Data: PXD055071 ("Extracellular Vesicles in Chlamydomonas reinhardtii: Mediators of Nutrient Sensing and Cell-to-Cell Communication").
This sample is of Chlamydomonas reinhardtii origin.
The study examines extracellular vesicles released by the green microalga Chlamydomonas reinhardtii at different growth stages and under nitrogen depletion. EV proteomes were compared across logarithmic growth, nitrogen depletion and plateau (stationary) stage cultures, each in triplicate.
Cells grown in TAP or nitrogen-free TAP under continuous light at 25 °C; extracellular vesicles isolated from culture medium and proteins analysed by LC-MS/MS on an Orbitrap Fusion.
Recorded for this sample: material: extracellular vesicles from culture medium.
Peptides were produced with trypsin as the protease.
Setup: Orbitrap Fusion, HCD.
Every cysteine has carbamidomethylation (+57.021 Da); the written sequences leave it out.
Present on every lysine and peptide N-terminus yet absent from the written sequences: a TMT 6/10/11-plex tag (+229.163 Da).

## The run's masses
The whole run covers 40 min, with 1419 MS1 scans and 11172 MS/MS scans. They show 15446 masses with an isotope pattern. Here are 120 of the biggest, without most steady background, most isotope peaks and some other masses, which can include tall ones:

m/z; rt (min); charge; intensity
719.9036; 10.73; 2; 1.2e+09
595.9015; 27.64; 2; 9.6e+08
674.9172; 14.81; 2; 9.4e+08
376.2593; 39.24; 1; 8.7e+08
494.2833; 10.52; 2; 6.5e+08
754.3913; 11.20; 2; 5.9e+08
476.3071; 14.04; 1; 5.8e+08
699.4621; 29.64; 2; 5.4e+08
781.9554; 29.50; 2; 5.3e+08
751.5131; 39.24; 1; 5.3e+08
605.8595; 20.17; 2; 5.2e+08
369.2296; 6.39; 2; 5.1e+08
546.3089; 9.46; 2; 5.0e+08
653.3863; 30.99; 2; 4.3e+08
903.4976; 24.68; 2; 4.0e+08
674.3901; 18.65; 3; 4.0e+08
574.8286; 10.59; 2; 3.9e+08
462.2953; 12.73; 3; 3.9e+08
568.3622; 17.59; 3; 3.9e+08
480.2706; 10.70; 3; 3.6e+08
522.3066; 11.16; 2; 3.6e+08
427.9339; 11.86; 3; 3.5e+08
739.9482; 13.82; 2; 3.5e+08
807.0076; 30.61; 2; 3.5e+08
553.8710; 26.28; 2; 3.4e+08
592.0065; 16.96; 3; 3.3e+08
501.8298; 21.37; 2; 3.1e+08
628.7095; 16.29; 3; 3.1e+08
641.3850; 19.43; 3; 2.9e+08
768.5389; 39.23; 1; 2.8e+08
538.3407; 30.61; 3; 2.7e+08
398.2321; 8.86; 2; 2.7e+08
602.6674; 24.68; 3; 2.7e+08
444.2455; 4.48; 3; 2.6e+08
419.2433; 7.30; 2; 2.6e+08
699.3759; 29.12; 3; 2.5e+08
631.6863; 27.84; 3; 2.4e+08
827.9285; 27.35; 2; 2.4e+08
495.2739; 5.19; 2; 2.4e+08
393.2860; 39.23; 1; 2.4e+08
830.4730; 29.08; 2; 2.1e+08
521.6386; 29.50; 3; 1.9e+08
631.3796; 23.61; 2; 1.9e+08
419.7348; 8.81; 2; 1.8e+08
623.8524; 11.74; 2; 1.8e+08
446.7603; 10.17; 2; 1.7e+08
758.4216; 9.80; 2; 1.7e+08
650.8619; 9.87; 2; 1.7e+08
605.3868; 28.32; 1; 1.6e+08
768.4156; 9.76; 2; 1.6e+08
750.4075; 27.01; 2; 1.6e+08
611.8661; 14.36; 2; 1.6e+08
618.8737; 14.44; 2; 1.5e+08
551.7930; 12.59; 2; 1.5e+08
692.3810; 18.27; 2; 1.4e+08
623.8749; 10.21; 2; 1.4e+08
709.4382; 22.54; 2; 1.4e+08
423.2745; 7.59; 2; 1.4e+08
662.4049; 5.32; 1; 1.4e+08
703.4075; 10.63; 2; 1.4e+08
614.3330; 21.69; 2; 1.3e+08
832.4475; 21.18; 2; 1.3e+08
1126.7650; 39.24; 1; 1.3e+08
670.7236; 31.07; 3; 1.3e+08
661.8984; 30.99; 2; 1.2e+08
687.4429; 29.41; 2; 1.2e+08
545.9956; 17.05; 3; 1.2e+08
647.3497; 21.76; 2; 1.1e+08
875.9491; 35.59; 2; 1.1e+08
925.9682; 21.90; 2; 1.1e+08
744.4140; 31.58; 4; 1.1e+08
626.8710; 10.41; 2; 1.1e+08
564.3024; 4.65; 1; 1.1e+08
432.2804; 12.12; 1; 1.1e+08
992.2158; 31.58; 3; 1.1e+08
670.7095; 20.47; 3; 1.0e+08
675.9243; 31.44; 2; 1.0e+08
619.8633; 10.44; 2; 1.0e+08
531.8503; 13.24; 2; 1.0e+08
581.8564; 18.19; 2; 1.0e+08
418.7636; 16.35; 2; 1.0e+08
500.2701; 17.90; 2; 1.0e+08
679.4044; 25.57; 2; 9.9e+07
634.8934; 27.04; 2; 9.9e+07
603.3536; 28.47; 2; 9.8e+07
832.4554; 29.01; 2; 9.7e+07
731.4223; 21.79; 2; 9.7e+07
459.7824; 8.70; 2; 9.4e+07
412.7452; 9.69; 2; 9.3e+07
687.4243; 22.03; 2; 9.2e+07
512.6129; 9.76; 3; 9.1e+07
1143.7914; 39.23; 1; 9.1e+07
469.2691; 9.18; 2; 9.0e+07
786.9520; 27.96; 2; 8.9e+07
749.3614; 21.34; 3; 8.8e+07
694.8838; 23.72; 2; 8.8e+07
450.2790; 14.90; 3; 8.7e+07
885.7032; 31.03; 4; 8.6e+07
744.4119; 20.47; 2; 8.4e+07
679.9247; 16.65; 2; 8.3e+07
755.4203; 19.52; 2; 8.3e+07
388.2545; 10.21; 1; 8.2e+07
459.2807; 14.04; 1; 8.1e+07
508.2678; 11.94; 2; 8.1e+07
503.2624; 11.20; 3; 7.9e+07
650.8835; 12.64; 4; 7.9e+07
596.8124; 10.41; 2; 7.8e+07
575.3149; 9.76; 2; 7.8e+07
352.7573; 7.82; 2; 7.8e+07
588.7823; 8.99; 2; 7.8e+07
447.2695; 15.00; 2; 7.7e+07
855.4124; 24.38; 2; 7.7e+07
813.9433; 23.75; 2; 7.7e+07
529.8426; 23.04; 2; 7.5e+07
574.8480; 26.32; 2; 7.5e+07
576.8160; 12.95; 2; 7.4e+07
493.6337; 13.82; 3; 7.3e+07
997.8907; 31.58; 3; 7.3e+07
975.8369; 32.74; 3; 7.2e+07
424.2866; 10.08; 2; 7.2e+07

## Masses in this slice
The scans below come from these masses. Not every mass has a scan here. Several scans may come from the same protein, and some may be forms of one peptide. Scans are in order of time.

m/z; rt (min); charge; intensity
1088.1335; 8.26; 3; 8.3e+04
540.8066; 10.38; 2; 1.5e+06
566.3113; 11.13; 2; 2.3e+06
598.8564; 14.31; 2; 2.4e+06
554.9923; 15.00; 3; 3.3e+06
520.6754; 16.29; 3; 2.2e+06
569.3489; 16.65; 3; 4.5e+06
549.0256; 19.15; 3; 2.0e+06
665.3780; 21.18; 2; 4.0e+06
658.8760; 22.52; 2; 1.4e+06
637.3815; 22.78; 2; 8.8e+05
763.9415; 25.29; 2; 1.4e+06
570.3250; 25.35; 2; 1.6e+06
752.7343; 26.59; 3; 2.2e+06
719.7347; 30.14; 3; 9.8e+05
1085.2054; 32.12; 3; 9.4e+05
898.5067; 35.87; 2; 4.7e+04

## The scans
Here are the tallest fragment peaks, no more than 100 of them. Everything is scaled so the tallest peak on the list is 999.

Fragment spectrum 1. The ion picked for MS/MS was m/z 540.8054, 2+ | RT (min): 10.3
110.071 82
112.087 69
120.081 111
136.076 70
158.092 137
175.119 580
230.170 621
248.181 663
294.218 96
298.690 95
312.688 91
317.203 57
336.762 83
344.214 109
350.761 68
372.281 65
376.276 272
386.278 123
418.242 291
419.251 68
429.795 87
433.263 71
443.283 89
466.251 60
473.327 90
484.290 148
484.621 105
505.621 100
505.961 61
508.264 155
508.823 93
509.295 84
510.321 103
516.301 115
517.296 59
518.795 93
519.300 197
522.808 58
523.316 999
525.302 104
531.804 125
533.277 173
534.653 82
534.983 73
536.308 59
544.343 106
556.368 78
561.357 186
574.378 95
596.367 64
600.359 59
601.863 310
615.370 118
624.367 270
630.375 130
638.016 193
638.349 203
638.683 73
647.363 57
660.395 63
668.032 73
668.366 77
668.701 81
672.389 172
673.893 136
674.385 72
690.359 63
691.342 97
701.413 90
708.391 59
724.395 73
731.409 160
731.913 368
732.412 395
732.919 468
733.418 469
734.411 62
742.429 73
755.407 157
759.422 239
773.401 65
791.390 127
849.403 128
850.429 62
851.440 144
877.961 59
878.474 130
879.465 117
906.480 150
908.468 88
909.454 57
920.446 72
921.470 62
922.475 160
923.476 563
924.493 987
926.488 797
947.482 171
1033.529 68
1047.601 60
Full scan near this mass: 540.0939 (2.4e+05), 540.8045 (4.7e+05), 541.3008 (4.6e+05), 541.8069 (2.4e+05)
Peak labels: 175.119 is y(1), 516.301 is b(3), 615.370 is b(4), 672.389 is b(5), 759.422 is b(6), 906.480 is b(7), 158.092 is y(1)-17, 531.804 is prec-18^2+, 112.087 is R-17 immonium, 120.081 is F immonium, 230.170 is tag ion
Call: GQTVGSFR, probability 0.90

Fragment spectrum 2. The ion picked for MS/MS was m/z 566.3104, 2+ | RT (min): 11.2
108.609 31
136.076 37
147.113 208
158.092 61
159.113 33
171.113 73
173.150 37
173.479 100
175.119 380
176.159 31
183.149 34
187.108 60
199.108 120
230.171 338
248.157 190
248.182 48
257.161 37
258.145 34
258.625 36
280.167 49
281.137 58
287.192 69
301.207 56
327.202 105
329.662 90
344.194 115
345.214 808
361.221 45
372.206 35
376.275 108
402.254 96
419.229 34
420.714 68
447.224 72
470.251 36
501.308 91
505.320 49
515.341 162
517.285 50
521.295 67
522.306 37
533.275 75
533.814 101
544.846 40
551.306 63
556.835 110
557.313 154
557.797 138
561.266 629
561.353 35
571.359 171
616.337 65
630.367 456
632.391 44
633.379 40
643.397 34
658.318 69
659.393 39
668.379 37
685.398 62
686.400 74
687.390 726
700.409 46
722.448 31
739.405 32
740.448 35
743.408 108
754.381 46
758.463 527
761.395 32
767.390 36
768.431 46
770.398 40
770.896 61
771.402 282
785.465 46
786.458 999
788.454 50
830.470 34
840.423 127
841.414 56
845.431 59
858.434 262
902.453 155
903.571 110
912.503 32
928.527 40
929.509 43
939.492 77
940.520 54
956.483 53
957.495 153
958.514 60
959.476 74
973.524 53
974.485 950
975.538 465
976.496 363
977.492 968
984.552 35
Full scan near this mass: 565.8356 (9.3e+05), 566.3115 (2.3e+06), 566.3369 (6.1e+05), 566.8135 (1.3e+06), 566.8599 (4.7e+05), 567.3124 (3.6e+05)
Peak labels: 175.119 is y(1), 361.221 is y(3), 571.359 is y(5), 685.398 is y(6), 845.431 is y(7), 287.192 is b(1), 447.224 is b(2), 561.266 is b(3), 658.318 is b(4), 771.402 is b(5), 858.434 is b(6), 957.495 is b(7), 158.092 is y(1)-17, 257.161 is y(2)-17, 344.194 is y(3)-17, 668.379 is y(6)-17, 754.381 is b(5)-17, 840.423 is b(6)-18, 841.414 is b(6)-17, 939.492 is b(7)-18, 419.229 is a(2), 533.275 is a(3), 743.408 is a(5), 929.509 is a(7), 557.797 is prec-17^2+, 230.171 is tag ion
Call: GCNPISVR, probability 0.99

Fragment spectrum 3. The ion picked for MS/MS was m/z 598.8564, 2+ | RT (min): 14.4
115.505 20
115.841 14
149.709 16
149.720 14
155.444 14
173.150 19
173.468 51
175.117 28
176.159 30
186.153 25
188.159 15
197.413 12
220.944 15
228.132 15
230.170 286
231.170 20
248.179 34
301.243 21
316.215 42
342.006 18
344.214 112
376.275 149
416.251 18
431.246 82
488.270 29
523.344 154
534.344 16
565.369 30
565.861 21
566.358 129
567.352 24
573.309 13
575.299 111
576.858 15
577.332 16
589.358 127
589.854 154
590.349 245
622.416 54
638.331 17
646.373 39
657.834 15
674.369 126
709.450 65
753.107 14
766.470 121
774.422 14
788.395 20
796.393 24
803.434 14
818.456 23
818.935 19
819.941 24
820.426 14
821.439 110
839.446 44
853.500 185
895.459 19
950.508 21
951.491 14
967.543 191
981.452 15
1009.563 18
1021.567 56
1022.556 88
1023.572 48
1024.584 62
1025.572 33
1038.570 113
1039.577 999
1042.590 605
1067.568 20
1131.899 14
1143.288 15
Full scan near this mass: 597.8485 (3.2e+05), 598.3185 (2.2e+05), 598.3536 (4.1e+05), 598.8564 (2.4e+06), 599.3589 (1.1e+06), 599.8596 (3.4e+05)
Peak labels: 376.275 is y(1), 523.344 is y(2), 622.416 is y(3), 709.450 is y(4), 766.470 is y(5), 853.500 is y(6), 344.214 is b(1), 431.246 is b(2), 488.270 is b(3), 575.299 is b(4), 674.369 is b(5), 821.439 is b(6), 803.434 is b(6)-18, 316.215 is a(1), 646.373 is a(5), 589.854 is prec-18^2+, 590.349 is prec-17^2+, 230.170 is tag ion
Call: NSGSVFK, probability 0.99

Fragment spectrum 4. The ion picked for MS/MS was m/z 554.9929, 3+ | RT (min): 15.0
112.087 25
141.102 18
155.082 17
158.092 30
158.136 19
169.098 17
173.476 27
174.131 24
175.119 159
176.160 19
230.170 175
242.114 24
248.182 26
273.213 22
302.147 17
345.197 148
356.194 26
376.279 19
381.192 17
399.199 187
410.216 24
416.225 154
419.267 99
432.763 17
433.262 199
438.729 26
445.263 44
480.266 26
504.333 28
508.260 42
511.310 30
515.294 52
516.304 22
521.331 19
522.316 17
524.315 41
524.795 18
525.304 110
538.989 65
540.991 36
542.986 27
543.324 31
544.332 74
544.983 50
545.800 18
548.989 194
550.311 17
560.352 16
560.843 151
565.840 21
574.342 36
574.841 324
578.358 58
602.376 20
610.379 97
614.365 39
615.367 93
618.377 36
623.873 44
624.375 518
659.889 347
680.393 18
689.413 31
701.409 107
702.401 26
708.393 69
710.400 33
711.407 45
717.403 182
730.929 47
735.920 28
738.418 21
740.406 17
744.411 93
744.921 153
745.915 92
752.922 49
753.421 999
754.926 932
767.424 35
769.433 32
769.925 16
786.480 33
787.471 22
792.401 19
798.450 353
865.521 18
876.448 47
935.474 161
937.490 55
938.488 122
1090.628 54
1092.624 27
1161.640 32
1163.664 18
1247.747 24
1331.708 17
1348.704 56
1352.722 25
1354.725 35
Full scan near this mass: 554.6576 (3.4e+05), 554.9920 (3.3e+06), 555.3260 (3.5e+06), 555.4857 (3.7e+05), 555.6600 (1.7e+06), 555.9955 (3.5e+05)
Peak labels: 175.119 is y(1), 416.225 is y(4), 515.294 is y(5), 614.365 is y(6), 798.450 is y(8), 578.358 is y(9)^2+, 659.889 is y(10)^2+, 345.197 is b(1), 508.260 is b(2), 865.521 is b(3), 433.262 is b(3)^2+, 525.304 is b(5)^2+, 574.841 is b(6)^2+, 1247.747 is b(7), 624.375 is b(7)^2+, 701.409 is b(9)^2+, 744.921 is b(10)^2+, 158.092 is y(1)-17, 302.147 is y(3)-17, 399.199 is y(4)-17, 516.304 is b(5)-18^2+, 565.840 is b(6)-18^2+, 615.367 is b(7)-18^2+, 735.920 is b(10)-18^2+, 480.266 is a(2), 548.989 is prec-18^3+, 155.082 is internal PG, 242.114 is internal PGS, 521.331 is internal YK, 112.087 is R-17 immonium, 230.170 is tag ion
Call: DYKPSVVPGSR, probability 0.99

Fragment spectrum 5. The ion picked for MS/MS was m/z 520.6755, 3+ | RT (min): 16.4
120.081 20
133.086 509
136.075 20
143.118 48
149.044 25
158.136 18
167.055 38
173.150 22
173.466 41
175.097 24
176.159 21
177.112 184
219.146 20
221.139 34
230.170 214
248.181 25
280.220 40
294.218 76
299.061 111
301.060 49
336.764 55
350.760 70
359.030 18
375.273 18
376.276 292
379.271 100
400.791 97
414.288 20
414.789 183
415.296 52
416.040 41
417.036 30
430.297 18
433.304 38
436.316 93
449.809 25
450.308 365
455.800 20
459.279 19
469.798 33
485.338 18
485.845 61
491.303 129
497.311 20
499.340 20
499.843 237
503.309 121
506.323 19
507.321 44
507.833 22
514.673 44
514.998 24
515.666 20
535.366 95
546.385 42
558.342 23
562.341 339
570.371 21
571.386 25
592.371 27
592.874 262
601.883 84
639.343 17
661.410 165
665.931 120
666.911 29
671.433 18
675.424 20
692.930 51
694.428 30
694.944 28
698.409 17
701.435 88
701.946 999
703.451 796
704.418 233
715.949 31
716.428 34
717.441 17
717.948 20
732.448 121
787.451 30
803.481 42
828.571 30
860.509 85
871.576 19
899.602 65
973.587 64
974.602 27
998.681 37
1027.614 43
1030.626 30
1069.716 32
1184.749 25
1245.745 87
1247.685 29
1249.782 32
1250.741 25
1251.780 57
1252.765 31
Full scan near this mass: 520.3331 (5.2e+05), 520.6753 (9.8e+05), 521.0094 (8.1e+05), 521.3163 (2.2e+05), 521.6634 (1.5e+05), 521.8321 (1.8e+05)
Peak labels: 376.276 is y(1), 491.303 is y(2), 562.341 is y(3), 661.410 is y(4), 732.448 is y(5), 803.481 is y(6), 860.509 is y(7), 973.587 is y(8), 294.218 is b(1)^2+, 350.760 is b(2)^2+, 379.271 is b(3)^2+, 828.571 is b(4), 414.789 is b(4)^2+, 899.602 is b(5), 450.308 is b(5)^2+, 998.681 is b(6), 499.843 is b(6)^2+, 1069.716 is b(7), 535.366 is b(7)^2+, 1184.749 is b(8), 592.874 is b(8)^2+, 514.673 is prec-18^3+, 514.998 is prec-17^3+, 230.170 is tag ion
Call: KLGAAVADK, probability 0.99

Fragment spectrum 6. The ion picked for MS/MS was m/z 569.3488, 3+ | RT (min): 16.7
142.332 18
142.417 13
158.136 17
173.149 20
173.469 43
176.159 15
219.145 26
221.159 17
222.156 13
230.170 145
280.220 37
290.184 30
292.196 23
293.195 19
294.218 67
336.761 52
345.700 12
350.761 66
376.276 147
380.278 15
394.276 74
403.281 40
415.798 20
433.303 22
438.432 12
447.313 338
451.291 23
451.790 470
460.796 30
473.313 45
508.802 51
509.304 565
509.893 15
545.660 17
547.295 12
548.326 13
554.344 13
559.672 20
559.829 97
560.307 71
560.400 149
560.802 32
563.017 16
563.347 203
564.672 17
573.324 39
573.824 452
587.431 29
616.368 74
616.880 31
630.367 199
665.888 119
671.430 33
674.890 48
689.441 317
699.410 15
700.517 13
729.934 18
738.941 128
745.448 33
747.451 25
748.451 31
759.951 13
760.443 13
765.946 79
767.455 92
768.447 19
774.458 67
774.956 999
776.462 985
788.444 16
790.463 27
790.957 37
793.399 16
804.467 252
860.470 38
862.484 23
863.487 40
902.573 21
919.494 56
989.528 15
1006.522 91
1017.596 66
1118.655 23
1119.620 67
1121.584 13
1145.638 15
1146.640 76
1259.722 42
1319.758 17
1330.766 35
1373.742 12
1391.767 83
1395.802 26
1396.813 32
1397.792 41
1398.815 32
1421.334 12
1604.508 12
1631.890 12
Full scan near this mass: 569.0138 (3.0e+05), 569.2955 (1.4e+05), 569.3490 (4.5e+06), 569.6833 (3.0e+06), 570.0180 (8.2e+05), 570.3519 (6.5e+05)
Peak labels: 376.276 is y(1), 447.313 is y(2), 560.400 is y(3), 689.441 is y(4), 804.467 is y(5), 919.494 is y(6), 1006.522 is y(7), 1119.620 is y(8), 560.307 is y(8)^2+, 587.431 is b(1), 294.218 is b(1)^2+, 700.517 is b(2), 350.761 is b(2)^2+, 394.276 is b(3)^2+, 902.573 is b(4), 451.790 is b(4)^2+, 1017.596 is b(5), 509.304 is b(5)^2+, 1146.640 is b(6), 573.824 is b(6)^2+, 1259.722 is b(7), 630.367 is b(7)^2+, 1330.766 is b(8), 665.888 is b(8)^2+, 671.430 is y(4)-18, 563.347 is prec-18^3+, 230.170 is tag ion
Call: KLSDDEIAK, probability 0.99

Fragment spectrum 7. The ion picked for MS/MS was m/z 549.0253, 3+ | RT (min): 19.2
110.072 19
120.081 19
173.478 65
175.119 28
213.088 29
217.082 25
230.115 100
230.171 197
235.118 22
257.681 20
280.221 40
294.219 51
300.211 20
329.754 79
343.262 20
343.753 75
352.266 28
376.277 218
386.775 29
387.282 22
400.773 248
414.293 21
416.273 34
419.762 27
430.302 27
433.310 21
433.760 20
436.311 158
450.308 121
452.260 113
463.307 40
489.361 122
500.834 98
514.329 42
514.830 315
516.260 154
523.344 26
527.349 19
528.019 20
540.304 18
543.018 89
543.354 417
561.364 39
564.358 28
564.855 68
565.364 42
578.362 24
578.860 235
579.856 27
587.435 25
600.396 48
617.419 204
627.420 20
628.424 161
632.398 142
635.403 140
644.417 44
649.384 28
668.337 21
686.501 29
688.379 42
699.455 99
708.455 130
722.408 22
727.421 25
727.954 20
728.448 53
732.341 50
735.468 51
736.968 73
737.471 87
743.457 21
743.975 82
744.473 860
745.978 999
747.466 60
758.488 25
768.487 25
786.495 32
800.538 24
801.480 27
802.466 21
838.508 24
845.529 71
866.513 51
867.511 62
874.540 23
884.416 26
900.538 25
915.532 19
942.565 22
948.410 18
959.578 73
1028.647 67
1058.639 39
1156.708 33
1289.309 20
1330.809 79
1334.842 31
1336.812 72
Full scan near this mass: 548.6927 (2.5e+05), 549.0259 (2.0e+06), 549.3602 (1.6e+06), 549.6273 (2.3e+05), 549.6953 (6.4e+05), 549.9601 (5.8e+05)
Peak labels: 376.277 is y(1), 489.361 is y(2), 617.419 is y(3), 845.529 is y(5), 959.578 is y(6), 1058.639 is y(7), 587.435 is b(1), 294.219 is b(1)^2+, 686.501 is b(2), 343.753 is b(2)^2+, 800.538 is b(3), 400.773 is b(3)^2+, 450.308 is b(4)^2+, 1028.647 is b(5), 514.830 is b(5)^2+, 1156.708 is b(6), 578.860 is b(6)^2+, 635.403 is b(7)^2+, 600.396 is y(3)-17, 728.448 is y(4)-18, 543.018 is prec-18^3+, 543.354 is prec-17^3+, 230.171 is tag ion
Call: KVNVEQLK, probability 0.99

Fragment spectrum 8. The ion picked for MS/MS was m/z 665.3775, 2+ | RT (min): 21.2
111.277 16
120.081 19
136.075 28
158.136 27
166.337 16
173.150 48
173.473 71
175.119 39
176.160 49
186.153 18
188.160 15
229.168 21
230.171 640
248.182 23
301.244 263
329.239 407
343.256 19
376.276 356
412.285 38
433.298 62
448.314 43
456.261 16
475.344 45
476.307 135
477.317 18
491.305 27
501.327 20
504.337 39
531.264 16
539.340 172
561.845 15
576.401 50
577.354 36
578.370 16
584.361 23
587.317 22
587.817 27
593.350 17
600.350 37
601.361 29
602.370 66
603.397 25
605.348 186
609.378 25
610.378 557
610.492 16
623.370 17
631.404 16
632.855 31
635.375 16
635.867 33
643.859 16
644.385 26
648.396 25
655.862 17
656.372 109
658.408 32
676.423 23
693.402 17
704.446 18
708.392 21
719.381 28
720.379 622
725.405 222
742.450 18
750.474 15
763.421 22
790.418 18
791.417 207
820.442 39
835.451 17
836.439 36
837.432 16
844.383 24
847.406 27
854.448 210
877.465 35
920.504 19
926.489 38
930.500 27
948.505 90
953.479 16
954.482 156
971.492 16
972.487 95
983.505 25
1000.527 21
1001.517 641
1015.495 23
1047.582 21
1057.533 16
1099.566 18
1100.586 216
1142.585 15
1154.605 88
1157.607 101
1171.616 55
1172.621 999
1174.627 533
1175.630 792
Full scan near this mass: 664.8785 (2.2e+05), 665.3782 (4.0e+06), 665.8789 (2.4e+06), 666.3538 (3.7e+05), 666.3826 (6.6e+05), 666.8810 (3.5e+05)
Peak labels: 376.276 is y(1), 539.340 is y(2), 610.378 is y(3), 725.405 is y(4), 854.448 is y(5), 1001.517 is y(6), 329.239 is b(1), 476.307 is b(2), 605.348 is b(3), 720.379 is b(4), 791.417 is b(5), 954.482 is b(6), 593.350 is y(3)-17, 836.439 is y(5)-18, 983.505 is y(6)-18, 301.244 is a(1), 448.314 is a(2), 577.354 is a(3), 763.421 is a(5), 926.489 is a(6), 656.372 is prec-18^2+, 120.081 is F immonium, 136.075 is Y immonium, 230.171 is tag ion
Call: VFEDAYK, probability 0.99

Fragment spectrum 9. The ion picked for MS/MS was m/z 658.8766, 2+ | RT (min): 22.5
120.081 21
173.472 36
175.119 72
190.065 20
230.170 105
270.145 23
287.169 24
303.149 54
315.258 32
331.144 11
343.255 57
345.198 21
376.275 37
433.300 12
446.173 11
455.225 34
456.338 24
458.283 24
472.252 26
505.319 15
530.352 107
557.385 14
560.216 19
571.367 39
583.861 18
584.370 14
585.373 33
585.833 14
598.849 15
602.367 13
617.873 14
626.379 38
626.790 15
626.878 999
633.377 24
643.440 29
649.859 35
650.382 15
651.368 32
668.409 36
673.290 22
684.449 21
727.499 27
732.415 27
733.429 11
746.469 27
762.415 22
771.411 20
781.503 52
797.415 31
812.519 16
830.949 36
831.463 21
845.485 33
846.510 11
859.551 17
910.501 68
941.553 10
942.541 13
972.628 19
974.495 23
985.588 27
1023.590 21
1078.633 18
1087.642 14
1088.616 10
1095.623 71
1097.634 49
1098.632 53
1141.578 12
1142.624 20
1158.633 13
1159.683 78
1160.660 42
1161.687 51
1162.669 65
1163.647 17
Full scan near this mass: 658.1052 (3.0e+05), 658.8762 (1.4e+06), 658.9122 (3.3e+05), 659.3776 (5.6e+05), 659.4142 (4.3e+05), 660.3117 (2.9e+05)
Peak labels: 175.119 is y(1), 472.252 is y(4), 974.495 is y(8), 343.255 is b(1), 456.338 is b(2), 585.373 is b(3), 732.415 is b(4), 845.485 is b(5), 942.541 is b(6), 1142.624 is b(8), 455.225 is y(4)-17, 797.415 is y(7)-64, 910.501 is y(8)-64, 781.503 is b(5)-64, 1078.633 is b(8)-64, 315.258 is a(1), 557.385 is a(3), 626.878 is prec-64^2+, 649.859 is prec-18^2+, 230.170 is tag ion
Call: ILEM(+15.99)IPAER, probability 0.90

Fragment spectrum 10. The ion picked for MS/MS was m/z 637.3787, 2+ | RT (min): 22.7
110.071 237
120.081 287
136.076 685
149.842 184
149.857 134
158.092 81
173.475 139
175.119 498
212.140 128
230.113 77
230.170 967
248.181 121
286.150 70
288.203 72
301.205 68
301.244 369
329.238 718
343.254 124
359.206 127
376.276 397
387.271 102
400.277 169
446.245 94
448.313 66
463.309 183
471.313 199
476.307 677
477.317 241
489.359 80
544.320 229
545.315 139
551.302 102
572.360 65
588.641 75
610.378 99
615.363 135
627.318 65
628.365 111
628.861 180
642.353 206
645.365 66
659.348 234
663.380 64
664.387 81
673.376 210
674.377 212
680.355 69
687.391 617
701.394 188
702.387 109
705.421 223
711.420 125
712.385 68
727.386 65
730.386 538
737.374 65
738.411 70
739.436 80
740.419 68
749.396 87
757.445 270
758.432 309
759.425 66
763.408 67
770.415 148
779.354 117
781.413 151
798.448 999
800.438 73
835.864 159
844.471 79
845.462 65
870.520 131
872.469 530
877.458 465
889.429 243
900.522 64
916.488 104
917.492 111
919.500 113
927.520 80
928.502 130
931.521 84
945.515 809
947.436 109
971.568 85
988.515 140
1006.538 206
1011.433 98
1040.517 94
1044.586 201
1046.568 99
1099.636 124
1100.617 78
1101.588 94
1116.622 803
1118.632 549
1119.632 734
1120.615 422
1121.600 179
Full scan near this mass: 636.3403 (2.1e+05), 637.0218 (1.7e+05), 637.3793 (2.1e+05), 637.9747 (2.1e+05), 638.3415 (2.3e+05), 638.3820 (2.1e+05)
Peak labels: 175.119 is y(1), 701.394 is y(6), 798.448 is y(7), 945.515 is y(8), 329.238 is b(1), 476.307 is b(2), 757.445 is b(5), 870.520 is b(6), 971.568 is b(7), 1099.636 is b(8), 158.092 is y(1)-17, 286.150 is y(2)-17, 781.413 is y(7)-17, 739.436 is b(5)-18, 301.244 is a(1), 448.313 is a(2), 628.365 is prec-18^2+, 628.861 is prec-17^2+, 120.081 is F immonium, 230.170 is tag ion
Call: VFPPSITQR, probability 0.95

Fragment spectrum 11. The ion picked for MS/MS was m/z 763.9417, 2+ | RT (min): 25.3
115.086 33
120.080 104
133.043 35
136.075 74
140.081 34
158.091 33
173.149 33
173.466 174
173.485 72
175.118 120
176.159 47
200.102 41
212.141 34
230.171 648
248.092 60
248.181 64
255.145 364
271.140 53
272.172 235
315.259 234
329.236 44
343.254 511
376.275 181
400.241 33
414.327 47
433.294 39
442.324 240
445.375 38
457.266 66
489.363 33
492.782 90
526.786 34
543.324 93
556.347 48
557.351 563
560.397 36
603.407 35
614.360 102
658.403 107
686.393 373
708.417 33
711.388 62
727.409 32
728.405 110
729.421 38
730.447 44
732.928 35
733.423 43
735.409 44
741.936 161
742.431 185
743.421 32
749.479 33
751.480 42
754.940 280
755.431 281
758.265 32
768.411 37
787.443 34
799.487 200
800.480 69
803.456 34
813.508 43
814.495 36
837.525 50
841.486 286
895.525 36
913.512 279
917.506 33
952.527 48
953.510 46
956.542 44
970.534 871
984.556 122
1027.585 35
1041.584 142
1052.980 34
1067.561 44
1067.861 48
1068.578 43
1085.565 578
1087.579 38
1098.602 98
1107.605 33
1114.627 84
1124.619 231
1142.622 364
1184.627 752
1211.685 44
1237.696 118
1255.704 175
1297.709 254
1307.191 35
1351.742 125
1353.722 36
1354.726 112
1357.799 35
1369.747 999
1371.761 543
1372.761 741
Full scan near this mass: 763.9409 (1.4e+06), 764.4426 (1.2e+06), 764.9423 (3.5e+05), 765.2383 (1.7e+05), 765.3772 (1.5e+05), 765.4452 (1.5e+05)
Peak labels: 175.118 is y(1), 272.172 is y(2), 543.324 is y(5), 614.360 is y(6), 728.405 is y(7), 841.486 is y(8), 970.534 is y(9), 1085.565 is y(10), 1184.627 is y(11), 343.254 is b(1), 442.324 is b(2), 557.351 is b(3), 686.393 is b(4), 799.487 is b(5), 913.512 is b(6), 984.556 is b(7), 1041.584 is b(8), 1142.622 is b(9), 1255.704 is b(10), 158.091 is y(1)-17, 255.145 is y(2)-17, 711.388 is y(7)-17, 952.527 is y(9)-18, 953.510 is y(9)-17, 1067.561 is y(10)-18, 1124.619 is b(9)-18, 1237.696 is b(10)-18, 315.259 is a(1), 414.327 is a(2), 1114.627 is a(9), 754.940 is prec-18^2+, 755.431 is prec-17^2+, 230.171 is tag ion
Call: LVDELNAGTIPR, probability 0.99

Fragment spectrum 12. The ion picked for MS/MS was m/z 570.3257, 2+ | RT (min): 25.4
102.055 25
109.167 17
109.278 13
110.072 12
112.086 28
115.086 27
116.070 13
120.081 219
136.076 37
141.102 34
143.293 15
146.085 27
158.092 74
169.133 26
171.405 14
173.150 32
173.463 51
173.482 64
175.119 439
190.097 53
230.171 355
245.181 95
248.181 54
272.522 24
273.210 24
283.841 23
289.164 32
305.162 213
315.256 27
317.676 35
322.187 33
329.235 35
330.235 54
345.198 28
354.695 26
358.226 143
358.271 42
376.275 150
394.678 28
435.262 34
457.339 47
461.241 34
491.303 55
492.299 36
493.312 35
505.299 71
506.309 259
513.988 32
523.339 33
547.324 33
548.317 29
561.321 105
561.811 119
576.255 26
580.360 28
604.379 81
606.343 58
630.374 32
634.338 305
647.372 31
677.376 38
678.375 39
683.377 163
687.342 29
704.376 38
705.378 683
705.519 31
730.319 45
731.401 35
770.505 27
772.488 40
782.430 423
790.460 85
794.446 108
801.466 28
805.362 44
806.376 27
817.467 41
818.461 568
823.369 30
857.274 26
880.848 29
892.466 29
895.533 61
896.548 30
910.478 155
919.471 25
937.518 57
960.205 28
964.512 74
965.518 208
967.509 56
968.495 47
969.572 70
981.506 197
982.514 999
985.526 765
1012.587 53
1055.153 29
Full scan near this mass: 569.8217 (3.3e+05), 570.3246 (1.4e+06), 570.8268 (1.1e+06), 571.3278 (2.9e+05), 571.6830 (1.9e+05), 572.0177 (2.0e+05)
Peak labels: 175.119 is y(1), 322.187 is y(2), 506.309 is y(4), 782.430 is y(6), 358.226 is b(1), 505.299 is b(2), 634.338 is b(3), 705.378 is b(4), 818.461 is b(5), 965.518 is b(6), 158.092 is y(1)-17, 305.162 is y(2)-17, 330.235 is a(1), 606.343 is a(3), 561.321 is prec-18^2+, 561.811 is prec-17^2+, 461.241 is internal FEAI, 102.055 is E immonium, 112.086 is R-17 immonium, 120.081 is F immonium, 230.171 is tag ion
Call: QFEAIFR, probability 0.98

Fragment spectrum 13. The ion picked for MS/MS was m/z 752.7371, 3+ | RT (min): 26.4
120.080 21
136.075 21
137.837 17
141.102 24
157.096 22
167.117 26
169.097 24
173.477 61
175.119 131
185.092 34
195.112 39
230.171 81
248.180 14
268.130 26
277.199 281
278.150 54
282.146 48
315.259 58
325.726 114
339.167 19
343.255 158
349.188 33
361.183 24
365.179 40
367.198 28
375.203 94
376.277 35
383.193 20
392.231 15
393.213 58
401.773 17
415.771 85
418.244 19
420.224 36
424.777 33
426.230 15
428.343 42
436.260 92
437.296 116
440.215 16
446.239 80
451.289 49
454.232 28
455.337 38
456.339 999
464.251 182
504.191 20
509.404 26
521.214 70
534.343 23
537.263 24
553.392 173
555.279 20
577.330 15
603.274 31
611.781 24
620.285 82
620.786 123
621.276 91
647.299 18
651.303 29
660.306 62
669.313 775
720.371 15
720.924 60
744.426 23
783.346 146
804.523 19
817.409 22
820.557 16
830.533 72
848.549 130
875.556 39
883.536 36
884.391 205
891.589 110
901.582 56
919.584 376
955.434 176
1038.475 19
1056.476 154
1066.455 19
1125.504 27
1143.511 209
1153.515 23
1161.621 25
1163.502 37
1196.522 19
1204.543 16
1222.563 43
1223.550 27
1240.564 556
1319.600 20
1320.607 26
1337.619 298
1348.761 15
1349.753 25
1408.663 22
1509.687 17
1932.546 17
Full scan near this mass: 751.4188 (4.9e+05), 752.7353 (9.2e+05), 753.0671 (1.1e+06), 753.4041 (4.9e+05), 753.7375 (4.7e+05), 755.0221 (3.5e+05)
Peak labels: 175.119 is y(1), 361.183 is y(3), 521.214 is y(4), 620.285 is y(5), 783.346 is y(6), 884.391 is y(7), 955.434 is y(8), 1056.476 is y(9), 1143.511 is y(10), 1240.564 is y(11), 620.786 is y(11)^2+, 1337.619 is y(12), 669.313 is y(12)^2+, 1408.663 is y(13), 343.255 is b(1), 456.339 is b(2), 553.392 is b(3), 848.549 is b(6), 919.584 is b(7), 504.191 is y(4)-17, 1038.475 is y(9)-18, 1125.504 is y(10)-18, 1222.563 is y(11)-18, 611.781 is y(11)-18^2+, 1319.600 is y(12)-18, 660.306 is y(12)-18^2+, 830.533 is b(6)-18, 315.259 is a(1), 428.343 is a(2), 891.589 is a(7), 141.102 is internal AP-28, 157.096 is internal PS-28, 167.117 is internal PP-28, 169.097 is internal AP, 185.092 is internal PS, 195.112 is internal PP, 282.146 is internal PPS, 367.198 is internal PPTA, 383.193 is internal PPST, 393.213 is internal PPPT, 454.232 is internal PPSTA, 464.251 is internal PPPTA, 555.279 is internal PPSTAT, 136.075 is Y immonium, 230.171 is tag ion, 1320.607 is y(12)-18 13C
Call: LLPPPTAPPSTATYVCADR, probability 0.99

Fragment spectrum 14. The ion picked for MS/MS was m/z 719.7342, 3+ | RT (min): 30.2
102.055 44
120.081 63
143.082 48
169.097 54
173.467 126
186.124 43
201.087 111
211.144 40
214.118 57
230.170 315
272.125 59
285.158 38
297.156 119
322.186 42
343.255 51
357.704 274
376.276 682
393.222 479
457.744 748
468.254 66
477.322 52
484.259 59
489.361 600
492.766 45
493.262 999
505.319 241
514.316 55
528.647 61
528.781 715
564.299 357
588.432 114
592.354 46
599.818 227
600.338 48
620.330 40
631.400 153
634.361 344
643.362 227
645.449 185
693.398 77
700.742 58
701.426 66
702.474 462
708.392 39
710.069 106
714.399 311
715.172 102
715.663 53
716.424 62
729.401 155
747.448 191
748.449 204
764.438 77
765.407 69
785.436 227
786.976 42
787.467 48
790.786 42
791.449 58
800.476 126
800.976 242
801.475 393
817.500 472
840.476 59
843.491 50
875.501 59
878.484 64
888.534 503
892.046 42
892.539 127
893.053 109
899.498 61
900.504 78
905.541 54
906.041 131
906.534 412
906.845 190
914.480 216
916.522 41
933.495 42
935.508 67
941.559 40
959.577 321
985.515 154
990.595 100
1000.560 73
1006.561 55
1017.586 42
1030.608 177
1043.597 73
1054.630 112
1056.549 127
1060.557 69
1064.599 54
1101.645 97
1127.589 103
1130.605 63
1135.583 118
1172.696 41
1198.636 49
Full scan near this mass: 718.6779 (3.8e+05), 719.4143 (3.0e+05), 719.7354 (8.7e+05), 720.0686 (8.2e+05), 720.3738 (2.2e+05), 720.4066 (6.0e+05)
Peak labels: 376.276 is y(1), 489.361 is y(2), 588.432 is y(3), 645.449 is y(4), 702.474 is y(5), 817.500 is y(6), 888.534 is y(7), 959.577 is y(8), 1030.608 is y(9), 1101.645 is y(10), 1172.696 is y(11), 514.316 is b(4), 643.362 is b(5), 714.399 is b(6), 785.436 is b(7), 914.480 is b(8), 985.515 is b(9), 1056.549 is b(10), 1127.589 is b(11), 1198.636 is b(12), 800.476 is y(6)-17, 941.559 is y(8)-18, 214.118 is internal AAA, 272.125 is internal AAE, 285.158 is internal AAAA, 102.055 is E immonium, 230.170 is tag ion
Call: AAAAEAAEAAAAAADGGVIK, probability 0.99

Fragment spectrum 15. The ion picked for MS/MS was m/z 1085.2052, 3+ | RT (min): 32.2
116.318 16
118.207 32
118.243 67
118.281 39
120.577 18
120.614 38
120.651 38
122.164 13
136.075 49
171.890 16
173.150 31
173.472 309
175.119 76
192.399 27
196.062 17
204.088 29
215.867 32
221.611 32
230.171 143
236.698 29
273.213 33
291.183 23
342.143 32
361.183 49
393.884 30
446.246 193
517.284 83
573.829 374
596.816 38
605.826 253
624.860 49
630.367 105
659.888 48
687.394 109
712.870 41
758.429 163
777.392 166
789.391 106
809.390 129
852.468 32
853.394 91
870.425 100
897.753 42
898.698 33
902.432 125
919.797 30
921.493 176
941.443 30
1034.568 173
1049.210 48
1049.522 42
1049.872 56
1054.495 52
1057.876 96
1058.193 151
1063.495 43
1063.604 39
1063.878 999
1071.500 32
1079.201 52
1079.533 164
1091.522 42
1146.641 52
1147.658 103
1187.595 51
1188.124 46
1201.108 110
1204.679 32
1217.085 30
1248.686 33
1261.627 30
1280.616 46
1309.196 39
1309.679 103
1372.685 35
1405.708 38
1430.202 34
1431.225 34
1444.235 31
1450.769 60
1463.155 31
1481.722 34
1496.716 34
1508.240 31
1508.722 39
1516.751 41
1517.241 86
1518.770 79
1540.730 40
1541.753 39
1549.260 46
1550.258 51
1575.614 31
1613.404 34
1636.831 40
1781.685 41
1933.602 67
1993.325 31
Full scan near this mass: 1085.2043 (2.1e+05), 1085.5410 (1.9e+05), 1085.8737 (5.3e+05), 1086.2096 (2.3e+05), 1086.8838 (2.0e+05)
Peak labels: 175.119 is y(1), 361.183 is y(3), 853.394 is y(7), 605.826 is y(8)^2+, 809.390 is y(11)^2+, 902.432 is y(13)^2+, 446.246 is b(2), 517.284 is b(3), 630.367 is b(4), 687.394 is b(5), 758.429 is b(6), 921.493 is b(7), 1034.568 is b(8), 1147.658 is b(9), 1248.686 is b(10), 1450.769 is b(12), 1636.831 is b(14), 1201.108 is b(18)^2+, 789.391 is y(7)-64, 573.829 is y(8)-64^2+, 596.816 is y(8)-18^2+, 777.392 is y(11)-64^2+, 870.425 is y(13)-64^2+, 1063.878 is prec-64^3+, 1079.201 is prec-18^3+, 1079.533 is prec-17^3+, 136.075 is Y immonium, 230.171 is tag ion
Call: TDALGAYLLTSDADEYDKPFM(+15.99)TGER, probability 0.99

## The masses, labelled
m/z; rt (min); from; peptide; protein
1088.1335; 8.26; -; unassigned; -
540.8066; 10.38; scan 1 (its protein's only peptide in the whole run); GQTVGSFR; Ppx1 (rests on one peptide)
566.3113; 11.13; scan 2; GCNPISVR; apx1
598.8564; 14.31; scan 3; NSGSVFK; TIM
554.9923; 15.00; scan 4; DYKPSVVPGSR; Uncharacterized protein (A8HT91)
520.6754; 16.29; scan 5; KLGAAVADK; TIM
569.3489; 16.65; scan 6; KLSDDEIAK; isocitrate lyase (A8J244)
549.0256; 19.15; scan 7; KVNVEQLK; apx1
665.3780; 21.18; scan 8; VFEDAYK; Vesicle-fusing ATPase (A8I175)
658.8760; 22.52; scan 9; ILEM(+15.99)IPAER; Uncharacterized protein (A8HT91)
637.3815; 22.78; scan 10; VFPPSITQR; Vesicle-fusing ATPase (A8I175)
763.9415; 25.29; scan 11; LVDELNAGTIPR; TIM
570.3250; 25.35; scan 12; QFEAIFR; Vesicle-fusing ATPase (A8I175)
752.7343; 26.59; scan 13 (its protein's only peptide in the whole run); LLPPPTAPPSTATYVCADR; SRCR domain-containing protein (A0A2K3DUW9) (rests on one peptide)
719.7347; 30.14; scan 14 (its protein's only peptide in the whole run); AAAAEAAEAAAAAADGGVIK; Cation/H+ exchanger transmembrane domain-containing protein (A0A2K3DPN9) (rests on one peptide)
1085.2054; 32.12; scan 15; TDALGAYLLTSDADEYDKPFM(+15.99)TGER; isocitrate lyase (A8J244)
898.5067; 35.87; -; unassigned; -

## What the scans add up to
- Scans 2 and 7: 2 peptides of L-ascorbate peroxidase (apx1, O49822). These scans cover residues 30-37 and 51-58 of its 327 residues.
- Scans 3, 5 and 11: 3 peptides of Chloroplast triosephosphate isomerase (TIM, Q5S7Y5). These scans cover residues 51-62, 163-169 and 223-231 of its 282 residues.
- Scans 4 and 9: 2 peptides of Uncharacterized protein (CHLRE_13g576400v5, A8HT91). These scans cover residues 55-65 and 306-314 of its 410 residues.
- Scans 6 and 15: 2 peptides of isocitrate lyase (CHLRE_06g282800v5, A8J244). These scans cover residues 216-240 and 310-318 of its 417 residues.
- Scans 8, 10 and 12: 3 peptides of Vesicle-fusing ATPase (CHLRE_10g461250v5, A8I175). These scans cover residues 208-214, 221-229 and 567-573 of its 719 residues.